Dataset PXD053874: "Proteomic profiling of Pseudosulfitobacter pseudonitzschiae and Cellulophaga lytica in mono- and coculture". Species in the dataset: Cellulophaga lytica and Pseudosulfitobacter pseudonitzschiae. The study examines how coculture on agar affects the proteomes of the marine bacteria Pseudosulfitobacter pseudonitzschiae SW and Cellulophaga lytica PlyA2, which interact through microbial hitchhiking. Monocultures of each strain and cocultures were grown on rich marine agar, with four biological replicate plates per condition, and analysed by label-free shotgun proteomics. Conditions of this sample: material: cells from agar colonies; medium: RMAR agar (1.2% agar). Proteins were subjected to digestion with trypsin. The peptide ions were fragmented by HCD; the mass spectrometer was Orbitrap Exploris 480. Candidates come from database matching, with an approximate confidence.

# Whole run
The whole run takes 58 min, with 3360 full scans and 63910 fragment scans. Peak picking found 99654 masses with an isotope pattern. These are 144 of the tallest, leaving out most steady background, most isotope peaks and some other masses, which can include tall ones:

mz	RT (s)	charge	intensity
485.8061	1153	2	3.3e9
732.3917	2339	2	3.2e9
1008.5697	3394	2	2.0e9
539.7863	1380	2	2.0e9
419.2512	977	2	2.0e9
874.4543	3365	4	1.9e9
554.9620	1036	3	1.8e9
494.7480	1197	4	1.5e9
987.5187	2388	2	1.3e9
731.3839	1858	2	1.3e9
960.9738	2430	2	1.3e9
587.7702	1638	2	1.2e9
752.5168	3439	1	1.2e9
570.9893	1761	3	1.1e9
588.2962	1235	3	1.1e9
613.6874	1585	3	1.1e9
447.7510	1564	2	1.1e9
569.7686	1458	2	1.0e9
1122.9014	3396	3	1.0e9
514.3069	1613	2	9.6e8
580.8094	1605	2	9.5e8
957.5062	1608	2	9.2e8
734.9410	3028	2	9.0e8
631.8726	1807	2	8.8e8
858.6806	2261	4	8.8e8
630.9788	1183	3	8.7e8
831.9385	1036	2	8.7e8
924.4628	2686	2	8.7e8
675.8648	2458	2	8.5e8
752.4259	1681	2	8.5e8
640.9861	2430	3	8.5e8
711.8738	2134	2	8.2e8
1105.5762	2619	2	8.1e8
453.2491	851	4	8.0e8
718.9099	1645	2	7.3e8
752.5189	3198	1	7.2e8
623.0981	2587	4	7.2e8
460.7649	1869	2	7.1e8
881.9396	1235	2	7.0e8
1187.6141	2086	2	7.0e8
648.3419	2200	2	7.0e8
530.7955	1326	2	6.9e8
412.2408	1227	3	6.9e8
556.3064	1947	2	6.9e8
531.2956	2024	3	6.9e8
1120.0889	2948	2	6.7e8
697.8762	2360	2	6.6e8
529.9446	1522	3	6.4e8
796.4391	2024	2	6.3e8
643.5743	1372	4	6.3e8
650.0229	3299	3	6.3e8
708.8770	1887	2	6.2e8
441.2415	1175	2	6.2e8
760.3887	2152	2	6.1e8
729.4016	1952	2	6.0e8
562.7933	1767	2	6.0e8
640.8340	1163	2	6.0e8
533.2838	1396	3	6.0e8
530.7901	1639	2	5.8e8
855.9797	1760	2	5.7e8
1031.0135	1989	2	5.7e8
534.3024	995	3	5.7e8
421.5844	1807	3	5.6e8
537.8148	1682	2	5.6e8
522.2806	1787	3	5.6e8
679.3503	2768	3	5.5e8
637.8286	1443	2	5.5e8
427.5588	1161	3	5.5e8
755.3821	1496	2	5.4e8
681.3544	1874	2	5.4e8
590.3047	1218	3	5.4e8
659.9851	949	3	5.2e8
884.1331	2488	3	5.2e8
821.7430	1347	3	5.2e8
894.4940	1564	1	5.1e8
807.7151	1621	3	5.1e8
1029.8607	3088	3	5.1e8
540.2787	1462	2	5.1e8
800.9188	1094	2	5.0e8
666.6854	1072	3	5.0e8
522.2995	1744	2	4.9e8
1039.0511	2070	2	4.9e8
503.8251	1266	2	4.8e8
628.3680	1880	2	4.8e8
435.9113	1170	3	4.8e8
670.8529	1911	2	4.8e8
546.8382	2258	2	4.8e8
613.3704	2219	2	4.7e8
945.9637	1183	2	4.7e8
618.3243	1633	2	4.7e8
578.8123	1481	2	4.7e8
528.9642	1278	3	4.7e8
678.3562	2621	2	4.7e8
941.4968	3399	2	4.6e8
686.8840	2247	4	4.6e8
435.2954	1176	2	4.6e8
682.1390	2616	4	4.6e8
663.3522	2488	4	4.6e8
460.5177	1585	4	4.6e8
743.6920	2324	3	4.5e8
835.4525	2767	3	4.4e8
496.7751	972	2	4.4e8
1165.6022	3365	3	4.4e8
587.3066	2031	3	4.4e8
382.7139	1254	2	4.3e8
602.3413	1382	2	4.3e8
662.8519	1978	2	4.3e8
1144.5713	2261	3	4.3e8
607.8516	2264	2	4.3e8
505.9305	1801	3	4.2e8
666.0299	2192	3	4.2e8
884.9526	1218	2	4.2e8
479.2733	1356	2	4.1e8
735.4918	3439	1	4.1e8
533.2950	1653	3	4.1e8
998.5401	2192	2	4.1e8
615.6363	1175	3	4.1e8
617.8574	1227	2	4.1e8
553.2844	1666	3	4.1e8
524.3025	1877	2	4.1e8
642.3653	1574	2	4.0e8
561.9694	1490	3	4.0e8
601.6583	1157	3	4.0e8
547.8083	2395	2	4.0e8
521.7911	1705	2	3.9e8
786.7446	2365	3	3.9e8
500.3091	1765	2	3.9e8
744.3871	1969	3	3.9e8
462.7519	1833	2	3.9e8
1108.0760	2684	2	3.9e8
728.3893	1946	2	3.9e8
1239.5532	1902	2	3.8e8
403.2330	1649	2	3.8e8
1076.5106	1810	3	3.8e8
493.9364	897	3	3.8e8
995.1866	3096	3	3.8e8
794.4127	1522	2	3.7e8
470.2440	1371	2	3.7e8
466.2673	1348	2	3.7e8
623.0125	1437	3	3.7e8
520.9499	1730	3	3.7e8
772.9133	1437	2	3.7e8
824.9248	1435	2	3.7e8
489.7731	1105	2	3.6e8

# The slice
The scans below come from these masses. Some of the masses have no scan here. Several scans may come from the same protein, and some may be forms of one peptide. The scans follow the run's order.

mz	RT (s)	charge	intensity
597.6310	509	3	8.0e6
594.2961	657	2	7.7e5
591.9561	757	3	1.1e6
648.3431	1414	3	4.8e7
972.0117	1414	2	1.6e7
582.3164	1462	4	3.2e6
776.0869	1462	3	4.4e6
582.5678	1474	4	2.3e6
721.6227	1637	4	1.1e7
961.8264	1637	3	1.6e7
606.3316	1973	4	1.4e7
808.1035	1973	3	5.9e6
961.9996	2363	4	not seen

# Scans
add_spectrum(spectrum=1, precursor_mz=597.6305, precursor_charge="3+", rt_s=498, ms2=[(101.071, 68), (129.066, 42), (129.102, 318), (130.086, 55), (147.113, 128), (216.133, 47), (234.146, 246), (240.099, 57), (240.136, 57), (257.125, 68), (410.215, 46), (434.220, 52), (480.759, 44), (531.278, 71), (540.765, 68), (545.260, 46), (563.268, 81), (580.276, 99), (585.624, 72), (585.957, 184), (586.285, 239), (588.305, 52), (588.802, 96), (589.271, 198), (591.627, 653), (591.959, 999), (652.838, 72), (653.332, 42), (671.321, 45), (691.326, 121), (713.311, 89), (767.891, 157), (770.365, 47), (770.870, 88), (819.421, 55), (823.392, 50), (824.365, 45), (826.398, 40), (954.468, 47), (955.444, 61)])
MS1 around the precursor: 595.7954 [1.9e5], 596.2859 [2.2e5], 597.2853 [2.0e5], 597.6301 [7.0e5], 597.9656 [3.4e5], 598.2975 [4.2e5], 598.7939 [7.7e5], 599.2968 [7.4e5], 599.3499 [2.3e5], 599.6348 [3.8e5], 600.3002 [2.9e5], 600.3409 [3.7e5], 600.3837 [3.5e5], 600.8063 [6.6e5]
First choice: QQTEKDLEKQEAESK
Probability: 99%
Other possibilities: none close
Assigned peaks: y1 +K (147.11); y2 +S (234.15); y4 +AE (434.22); y5 +E (563.27); y6 +Q (691.33); y7 +K (819.42); y7++ (410.22); y9++ +LE (531.28); y11++ +KD (652.84); y13++ +TE (767.89); b2 +QQ (257.13); y1-H2O (129.10); y1-NH3 (130.09); y2-H2O (216.13); y5-H2O (545.26); y10-NH3++ (580.28); b2-NH3 (240.10); b6-NH3 (713.31); b7-NH3 (826.40); b8-NH3 (955.44); b13-H2O++ (770.37); b13-NH3++ (770.87); a1 (101.07); precursor-H2O+++ (591.63); precursor-NH3+++ (591.96)

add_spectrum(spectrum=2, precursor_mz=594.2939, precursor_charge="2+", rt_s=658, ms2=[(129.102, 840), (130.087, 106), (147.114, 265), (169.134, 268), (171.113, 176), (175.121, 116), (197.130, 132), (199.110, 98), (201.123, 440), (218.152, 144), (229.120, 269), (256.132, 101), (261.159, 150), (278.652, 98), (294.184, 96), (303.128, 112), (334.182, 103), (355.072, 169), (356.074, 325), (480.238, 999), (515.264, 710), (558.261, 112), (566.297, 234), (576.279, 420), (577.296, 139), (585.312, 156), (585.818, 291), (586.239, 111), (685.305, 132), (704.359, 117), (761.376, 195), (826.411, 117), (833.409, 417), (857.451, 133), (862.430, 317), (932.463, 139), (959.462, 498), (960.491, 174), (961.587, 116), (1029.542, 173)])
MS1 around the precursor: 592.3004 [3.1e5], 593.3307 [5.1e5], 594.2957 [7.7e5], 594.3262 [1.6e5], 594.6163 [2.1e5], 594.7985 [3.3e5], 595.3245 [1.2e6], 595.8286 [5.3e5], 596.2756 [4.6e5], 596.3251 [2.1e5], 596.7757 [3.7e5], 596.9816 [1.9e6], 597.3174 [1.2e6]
First choice: VEPTEEEVQK
Probability: 85%
Other possibilities: something else, 15%
Assigned peaks: y1 +K (147.11); y6 (761.38); y7 +T (862.43); y8 +P (959.46); y8++ (480.24); b2 +VE (229.12); b6 (685.31); y1-H2O (129.10); y1-NH3 (130.09); a2 (201.12); PTEEE internal (586.24)

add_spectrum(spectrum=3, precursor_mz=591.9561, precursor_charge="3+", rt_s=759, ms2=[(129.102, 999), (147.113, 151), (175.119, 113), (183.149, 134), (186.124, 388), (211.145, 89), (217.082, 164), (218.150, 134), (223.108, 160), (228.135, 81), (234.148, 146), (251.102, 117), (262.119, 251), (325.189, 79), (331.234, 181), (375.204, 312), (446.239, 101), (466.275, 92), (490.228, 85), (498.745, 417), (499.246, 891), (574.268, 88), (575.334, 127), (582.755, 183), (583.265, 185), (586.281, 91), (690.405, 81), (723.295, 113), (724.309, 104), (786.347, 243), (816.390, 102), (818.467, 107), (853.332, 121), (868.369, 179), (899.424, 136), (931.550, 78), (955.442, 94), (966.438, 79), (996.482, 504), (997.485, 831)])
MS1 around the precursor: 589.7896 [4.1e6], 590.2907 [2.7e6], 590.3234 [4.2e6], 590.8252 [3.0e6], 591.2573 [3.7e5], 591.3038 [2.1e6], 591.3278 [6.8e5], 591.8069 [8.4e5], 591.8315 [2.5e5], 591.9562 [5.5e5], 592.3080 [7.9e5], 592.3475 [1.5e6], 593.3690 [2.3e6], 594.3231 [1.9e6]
First choice: (-17.03)-QQTEKDLEKQEAESK
Probability: 60%
Other possibilities: something else, 40%
Assigned peaks: y1 +K (147.11); y2 +S (234.15); b8 (955.44); y1-H2O (129.10); precursor-NH3+++ (586.28)

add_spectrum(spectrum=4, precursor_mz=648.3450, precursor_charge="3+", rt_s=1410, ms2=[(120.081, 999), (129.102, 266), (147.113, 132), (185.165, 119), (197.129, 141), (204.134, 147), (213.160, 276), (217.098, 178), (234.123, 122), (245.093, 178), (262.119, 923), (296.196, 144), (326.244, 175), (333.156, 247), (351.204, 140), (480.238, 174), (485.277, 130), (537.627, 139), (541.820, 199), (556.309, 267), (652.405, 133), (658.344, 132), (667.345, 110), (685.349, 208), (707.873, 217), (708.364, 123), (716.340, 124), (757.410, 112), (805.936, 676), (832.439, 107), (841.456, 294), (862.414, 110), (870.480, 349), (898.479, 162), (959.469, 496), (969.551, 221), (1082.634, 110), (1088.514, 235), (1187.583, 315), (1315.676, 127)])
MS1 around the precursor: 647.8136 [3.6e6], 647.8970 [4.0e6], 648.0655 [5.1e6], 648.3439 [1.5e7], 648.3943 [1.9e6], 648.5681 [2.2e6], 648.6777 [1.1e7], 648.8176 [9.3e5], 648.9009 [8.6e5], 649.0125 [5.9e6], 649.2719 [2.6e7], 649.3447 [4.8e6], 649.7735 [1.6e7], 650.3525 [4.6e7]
Against scan 2, the neutral mass is about 755.44 Da heavier. Shared peaks include scan 2's y1, y7, y8 and y8++.
First choice: FNAPVVKVEPTEEEVQK
Probability: 99%
Other possibilities: none close
Assigned peaks: y1 +K (147.11); y7 (862.41); y8 +P (959.47); y8++ (480.24); y9 +E (1088.51); y10 +V (1187.58); y11 +K (1315.68); y11++ (658.34); y12++ +V (707.87); y13++ +V (757.41); y14++ +P (805.94); y14+++ (537.63); y15++ +A (841.46); y16++ +N (898.48); b2 +FN (262.12); b3 +A (333.16); y1-H2O (129.10); y4-H2O (485.28); b2-NH3 (245.09); a2 (234.12); PV internal (197.13); PVV internal (296.20); PVVKVE internal (652.41); immonium F (120.08)
Probably co-isolated: VLLVGADIRNPK, 2+, precursor 647.90. Ions: b2 (213.16); b3 (326.24); y8 (870.48); y9 (969.55); y10 (1082.63)

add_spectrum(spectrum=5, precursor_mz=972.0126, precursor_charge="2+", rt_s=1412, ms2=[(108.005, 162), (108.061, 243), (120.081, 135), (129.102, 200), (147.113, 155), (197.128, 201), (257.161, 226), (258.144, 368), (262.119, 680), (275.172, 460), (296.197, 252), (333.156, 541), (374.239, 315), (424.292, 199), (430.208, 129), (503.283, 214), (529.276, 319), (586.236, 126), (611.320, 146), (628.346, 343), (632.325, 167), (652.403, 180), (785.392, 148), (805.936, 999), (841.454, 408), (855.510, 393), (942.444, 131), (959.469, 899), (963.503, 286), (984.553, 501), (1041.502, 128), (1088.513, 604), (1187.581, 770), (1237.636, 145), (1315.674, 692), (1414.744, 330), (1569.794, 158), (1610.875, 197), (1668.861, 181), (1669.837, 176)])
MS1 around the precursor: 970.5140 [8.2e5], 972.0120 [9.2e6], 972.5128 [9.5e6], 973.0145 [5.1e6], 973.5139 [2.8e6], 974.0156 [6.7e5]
The same neutral mass as scan 4, in a different charge state and at about the same time. Shared peaks include that scan's b3, y1, y8, y9, y10, y11, y14++ and y15++.
First choice: FNAPVVKVEPTEEEVQK
Probability: 99%
Other possibilities: none close
Assigned peaks: y1 +K (147.11); y2 +Q (275.17); y3 +V (374.24); y4 +E (503.28); y5 +E (632.33); y8 +PTE (959.47); y9 +E (1088.51); y10 +V (1187.58); y11 +K (1315.67); y12 +V (1414.74); y14 +PV (1610.88); y14++ (805.94); y15++ +A (841.45); b2 +FN (262.12); b3 +A (333.16); b4 +P (430.21); b5 +V (529.28); b6 +V (628.35); b8 +KV (855.51); b9 +E (984.55); b14 (1569.79); b14++ (785.39); b15 +V (1668.86); y1-H2O (129.10); y2-H2O (257.16); y2-NH3 (258.14); y8-NH3 (942.44); b6-NH3 (611.32); precursor-NH3++ (963.50); PV internal (197.13); PVV internal (296.20); PVVK internal (424.29); PTEEE internal (586.24); PVVKVE internal (652.40); immonium F (120.08)

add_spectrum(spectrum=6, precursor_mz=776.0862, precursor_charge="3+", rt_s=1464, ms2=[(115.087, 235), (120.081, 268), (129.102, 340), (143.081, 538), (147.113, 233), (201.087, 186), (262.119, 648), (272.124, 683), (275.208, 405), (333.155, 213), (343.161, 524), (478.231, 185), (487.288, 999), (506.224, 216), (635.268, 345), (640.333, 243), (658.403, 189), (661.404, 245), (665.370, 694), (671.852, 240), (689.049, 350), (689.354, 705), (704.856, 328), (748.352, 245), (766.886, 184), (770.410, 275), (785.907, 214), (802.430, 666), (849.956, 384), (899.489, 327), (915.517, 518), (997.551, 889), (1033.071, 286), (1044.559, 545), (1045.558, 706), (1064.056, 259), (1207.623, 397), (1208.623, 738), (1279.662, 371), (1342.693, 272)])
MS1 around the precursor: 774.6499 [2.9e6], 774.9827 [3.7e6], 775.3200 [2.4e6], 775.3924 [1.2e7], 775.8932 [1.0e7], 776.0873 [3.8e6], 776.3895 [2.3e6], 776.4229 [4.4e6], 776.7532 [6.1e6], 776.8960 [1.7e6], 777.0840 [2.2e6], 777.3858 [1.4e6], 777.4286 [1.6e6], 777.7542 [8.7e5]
Compared with scan 4, the neutral mass is about 383.22 Da heavier. Shared peaks include that scan's b2 and b3. Moved by the same mass, divided by the ion's charge: that scan's y8 to 1342.69 (y11 here), y8++ to 671.85 (y11++ here), y11++ to 849.96 (y14++ here), y12++ to 899.49 (y15++ here), y14++ to 997.55 (y17++ here).
First choice: FNAPVVKVEPTEEEVQKQVR
Probability: 90%
Other possibilities: none close
Assigned peaks: y5 (658.40); y11 (1342.69); y11++ (671.85); y13++ +VE (785.91); y14++ +K (849.96); y15++ +V (899.49); y17++ +PV (997.55); y17+++ (665.37); y18++ +A (1033.07); y18+++ (689.05); b2 +FN (262.12); b3 +A (333.16); precursor-NH3+++ (770.41); immonium F (120.08)

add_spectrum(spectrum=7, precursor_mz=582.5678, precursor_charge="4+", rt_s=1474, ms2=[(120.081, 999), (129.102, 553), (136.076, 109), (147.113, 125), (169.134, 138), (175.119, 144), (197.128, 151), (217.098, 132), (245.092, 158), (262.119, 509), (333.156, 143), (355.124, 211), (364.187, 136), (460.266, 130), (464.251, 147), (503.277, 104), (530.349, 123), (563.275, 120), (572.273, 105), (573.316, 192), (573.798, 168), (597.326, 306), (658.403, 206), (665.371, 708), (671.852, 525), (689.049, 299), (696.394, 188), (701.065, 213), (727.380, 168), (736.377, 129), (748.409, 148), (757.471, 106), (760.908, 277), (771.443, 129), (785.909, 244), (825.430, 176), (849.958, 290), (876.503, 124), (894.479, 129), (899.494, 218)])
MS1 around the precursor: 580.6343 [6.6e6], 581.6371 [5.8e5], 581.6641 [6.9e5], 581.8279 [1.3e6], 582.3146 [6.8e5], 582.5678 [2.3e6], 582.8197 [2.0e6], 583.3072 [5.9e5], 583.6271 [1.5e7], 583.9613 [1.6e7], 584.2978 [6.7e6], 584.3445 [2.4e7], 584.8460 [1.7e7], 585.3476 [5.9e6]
First choice: FNAPVVKVEPTEEEVQKQVR picked at isotope +1
Probability: 99%
Other possibilities: none close
Assigned peaks: y1 +R (175.12); y4 +KQV (530.35); y5 +Q (658.40); y6 +V (757.47); y11++ (671.85); y12++ +E (736.38); y13++ +V (785.91); y14++ +K (849.96); y15++ +V (899.49); y17+++ +PV (665.37); y18+++ +A (689.05); b2 +FN (262.12); b3 +A (333.16); b2-NH3 (245.09); PV-CO internal (169.13); PV internal (197.13); immonium F (120.08)

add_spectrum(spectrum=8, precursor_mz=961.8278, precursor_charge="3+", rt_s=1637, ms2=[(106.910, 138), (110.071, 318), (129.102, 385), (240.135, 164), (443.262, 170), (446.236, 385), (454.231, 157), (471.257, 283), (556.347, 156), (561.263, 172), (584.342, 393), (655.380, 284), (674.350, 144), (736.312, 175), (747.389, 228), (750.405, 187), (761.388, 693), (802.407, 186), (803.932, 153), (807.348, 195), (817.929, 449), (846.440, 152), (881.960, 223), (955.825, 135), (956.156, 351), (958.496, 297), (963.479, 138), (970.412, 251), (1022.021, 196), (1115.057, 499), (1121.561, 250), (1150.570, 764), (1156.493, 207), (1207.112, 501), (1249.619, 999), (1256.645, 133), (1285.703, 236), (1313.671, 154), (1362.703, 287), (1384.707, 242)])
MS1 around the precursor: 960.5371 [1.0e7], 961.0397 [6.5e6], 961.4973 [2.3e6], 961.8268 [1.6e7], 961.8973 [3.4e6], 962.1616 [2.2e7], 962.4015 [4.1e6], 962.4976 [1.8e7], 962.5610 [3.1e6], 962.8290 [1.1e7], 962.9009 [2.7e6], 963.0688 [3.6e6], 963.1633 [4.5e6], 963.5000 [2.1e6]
First choice: KENVIAGESGGITQHIGAYGVQLDNGQK
Probability: 99%
Other possibilities: none close
Assigned peaks: y4 (446.24); y5 +D (561.26); y6 +L (674.35); y7 +Q (802.41); y9 +GV (958.50); y10 +Y (1121.56); y12 +GA (1249.62); y13 +I (1362.70); y20++ (1022.02); y22++ +GE (1115.06); y23++ +A (1150.57); y24++ +I (1207.11); y26++ +NV (1313.67); b4 (471.26); b5 +I (584.34); b6 +A (655.38); b13 (1256.65); b14 +Q (1384.71); b15++ +H (761.39); b16++ +I (817.93); b17++ +G (846.44); b18++ +A (881.96); y1-H2O (129.10); b2-H2O (240.14); b4-NH3 (454.23); a4 (443.26); a5 (556.35); precursor-H2O+++ (955.83); precursor-NH3+++ (956.16); immonium H (110.07)

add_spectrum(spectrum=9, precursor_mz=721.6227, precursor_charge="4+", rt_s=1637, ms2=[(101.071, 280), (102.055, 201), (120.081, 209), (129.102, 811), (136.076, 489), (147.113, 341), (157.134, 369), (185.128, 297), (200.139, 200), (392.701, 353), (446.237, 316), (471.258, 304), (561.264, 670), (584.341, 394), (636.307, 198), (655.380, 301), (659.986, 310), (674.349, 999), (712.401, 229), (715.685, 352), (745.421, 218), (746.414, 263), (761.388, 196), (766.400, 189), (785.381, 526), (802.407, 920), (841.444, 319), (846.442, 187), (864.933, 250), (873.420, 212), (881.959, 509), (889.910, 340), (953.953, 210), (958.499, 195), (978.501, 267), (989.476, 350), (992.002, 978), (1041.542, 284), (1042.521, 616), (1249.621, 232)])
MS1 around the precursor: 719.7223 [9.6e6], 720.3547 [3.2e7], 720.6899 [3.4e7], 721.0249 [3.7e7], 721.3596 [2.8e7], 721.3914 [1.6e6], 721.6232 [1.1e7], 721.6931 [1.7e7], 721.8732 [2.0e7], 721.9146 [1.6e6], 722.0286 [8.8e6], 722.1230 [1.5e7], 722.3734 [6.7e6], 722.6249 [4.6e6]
The same neutral mass as scan 8, at another charge and at about the same time. The peaks in common include scan 8's b17++, b18++, y4, y5, y6, y7, y9 and y12.
First choice: KENVIAGESGGITQHIGAYGVQLDNGQK
Probability: 99%
Other possibilities: none close
Assigned peaks: y1 +K (147.11); y4 +NGQ (446.24); y5 +D (561.26); y6 +L (674.35); y7 +Q (802.41); y9 +GV (958.50); y12 +GAY (1249.62); y16++ (864.93); y19++ +GGI (978.50); b4 (471.26); b5 +I (584.34); b6 +A (655.38); b7 +G (712.40); b8 +E (841.44); b11 +SGG (1042.52); b15++ (761.39); b17++ +IG (846.44); b18++ +A (881.96); b20++ +YG (992.00); b21++ +V (1041.54); y1-H2O (129.10); y7-NH3 (785.38); y7-H2O++ (392.70); IA-CO internal (157.13); IA internal (185.13); immonium Q (101.07); immonium E (102.06); immonium Y (136.08)

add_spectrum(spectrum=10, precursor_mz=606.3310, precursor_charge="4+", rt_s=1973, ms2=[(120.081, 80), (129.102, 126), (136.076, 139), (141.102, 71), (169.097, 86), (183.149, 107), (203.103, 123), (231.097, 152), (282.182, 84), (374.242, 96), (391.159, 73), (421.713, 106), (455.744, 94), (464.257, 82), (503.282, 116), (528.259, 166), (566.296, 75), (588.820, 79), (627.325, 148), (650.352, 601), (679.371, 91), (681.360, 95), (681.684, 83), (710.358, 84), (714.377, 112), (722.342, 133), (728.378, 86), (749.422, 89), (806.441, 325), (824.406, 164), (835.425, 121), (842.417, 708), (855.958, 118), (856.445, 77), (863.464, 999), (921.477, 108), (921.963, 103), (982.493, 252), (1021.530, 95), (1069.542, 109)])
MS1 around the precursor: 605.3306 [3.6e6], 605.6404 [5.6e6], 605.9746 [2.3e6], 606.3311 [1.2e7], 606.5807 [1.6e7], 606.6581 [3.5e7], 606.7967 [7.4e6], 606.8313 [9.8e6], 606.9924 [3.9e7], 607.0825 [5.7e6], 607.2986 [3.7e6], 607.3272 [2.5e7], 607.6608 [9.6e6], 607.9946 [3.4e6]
First choice: APIVTVMGHVDHGKTSLLDYIR
Probability: 90%
Other possibilities: none close
Assigned peaks: y4 (566.30); y5 +L (679.37); y15++ (855.96); y16++ +M (921.48); y18++ +TV (1021.53); y18+++ (681.36); y19+++ +V (714.38); b2 +AP (169.10); b3 +I (282.18); b10++ (503.28); b17-H2O++ (863.46); a2 (141.10); immonium Y (136.08)
Probably co-isolated: YAGHVVTNIGGVFENLK, 3+, precursor 606.66. Ions: y3 (374.24); b5 (528.26); b6 (627.33); y5 (650.35); b7 (728.38); y6 (749.42); y7 (806.44); b8 (842.42); b11 (1069.54)

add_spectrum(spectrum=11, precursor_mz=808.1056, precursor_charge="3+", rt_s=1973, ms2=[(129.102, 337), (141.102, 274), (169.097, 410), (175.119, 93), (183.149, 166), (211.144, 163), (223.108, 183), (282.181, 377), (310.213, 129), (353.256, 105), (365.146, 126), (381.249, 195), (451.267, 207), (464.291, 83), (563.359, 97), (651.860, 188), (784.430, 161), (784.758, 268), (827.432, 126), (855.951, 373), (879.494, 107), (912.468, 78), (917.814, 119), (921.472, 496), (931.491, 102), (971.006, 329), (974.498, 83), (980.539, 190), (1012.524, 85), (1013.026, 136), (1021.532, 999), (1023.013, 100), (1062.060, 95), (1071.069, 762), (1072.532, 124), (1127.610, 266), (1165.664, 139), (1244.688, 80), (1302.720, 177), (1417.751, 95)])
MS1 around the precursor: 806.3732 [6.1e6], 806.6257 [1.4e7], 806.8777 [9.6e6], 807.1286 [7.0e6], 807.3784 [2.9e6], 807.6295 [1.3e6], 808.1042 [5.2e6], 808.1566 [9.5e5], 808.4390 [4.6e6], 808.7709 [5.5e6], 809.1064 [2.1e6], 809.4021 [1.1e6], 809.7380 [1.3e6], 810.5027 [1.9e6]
The same neutral mass as scan 10, at another charge and at about the same time. Recurring here: that scan's b2, b3, y15++, y16++ and y18++.
First choice: APIVTVMGHVDHGKTSLLDYIR
Probability: 99%
Other possibilities: none close
Assigned peaks: y1 +R (175.12); y3 +YI (451.27); y7 (879.49); y8 +T (980.54); y10 +GK (1165.66); y11 +H (1302.72); y11++ (651.86); y12 +D (1417.75); y14++ +HV (827.43); y15++ +G (855.95); y16++ +M (921.47); y17++ +V (971.01); y18++ +T (1021.53); y19++ +V (1071.07); y20++ +I (1127.61); b2 +AP (169.10); b3 +I (282.18); b4 +V (381.25); y16-H2O++ (912.47); y18-H2O++ (1012.52); y18-NH3++ (1013.03); y19-H2O++ (1062.06); b5-H2O (464.29); b6-H2O (563.36); a2 (141.10); a4 (353.26); PI-CO internal (183.15); PI internal (211.14); PIV internal (310.21)

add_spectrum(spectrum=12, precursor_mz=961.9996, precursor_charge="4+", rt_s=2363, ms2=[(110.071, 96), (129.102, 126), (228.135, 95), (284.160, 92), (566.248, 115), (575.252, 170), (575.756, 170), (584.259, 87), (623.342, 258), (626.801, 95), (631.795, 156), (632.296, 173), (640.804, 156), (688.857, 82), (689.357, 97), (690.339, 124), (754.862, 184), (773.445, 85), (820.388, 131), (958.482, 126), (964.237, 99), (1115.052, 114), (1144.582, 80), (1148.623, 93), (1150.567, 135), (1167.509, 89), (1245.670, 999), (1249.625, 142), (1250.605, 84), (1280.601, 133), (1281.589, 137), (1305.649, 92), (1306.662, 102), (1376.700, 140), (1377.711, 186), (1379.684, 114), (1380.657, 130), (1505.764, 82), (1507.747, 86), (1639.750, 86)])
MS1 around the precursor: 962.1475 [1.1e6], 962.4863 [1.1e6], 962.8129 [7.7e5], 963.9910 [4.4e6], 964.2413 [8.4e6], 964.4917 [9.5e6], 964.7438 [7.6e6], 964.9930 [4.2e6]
Compared with scan 8, the neutral mass is about 961.51 Da heavier. The peaks in common include that scan's y9, y12, y22++ and y23++.
First choice: TSLLDYIRKENVIAGESGGITQHIGAYGVQLDNGQK
Probability: 60%
Other possibilities: something else, 40%
Assigned peaks: y9 (958.48); y12 +GAY (1249.63); y22++ (1115.05); y23++ +A (1150.57); b13++ (773.45); y1-H2O (129.10); b3-H2O (284.16); immonium H (110.07)

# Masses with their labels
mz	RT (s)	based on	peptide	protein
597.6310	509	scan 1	QQTEKDLEKQEAESK	infB
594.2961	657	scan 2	VEPTEEEVQK	infB
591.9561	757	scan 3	(-17.03)-QQTEKDLEKQEAESK (uncertain)	infB, if the peptide is right
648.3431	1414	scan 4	FNAPVVKVEPTEEEVQK	infB
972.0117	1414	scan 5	FNAPVVKVEPTEEEVQK	infB
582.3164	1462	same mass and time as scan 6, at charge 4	FNAPVVKVEPTEEEVQKQVR	infB
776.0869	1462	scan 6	FNAPVVKVEPTEEEVQKQVR	infB
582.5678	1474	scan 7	FNAPVVKVEPTEEEVQKQVR picked at isotope +1	infB
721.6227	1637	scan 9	KENVIAGESGGITQHIGAYGVQLDNGQK	infB
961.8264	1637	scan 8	KENVIAGESGGITQHIGAYGVQLDNGQK	infB
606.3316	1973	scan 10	APIVTVMGHVDHGKTSLLDYIR	infB
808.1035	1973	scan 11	APIVTVMGHVDHGKTSLLDYIR	infB
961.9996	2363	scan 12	TSLLDYIRKENVIAGESGGITQHIGAYGVQLDNGQK (uncertain)	infB, if the peptide is right

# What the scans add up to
- Scans 1, 2, 4, 5, 6, 7, 8, 9, 10 and 11: 6 peptides of Translation initiation factor IF-2 (infB, F0RCH9). These scans cover residues 304-323, 351-365 and 447-496 of its 947 residues. Scans 3 and 12 may belong here too.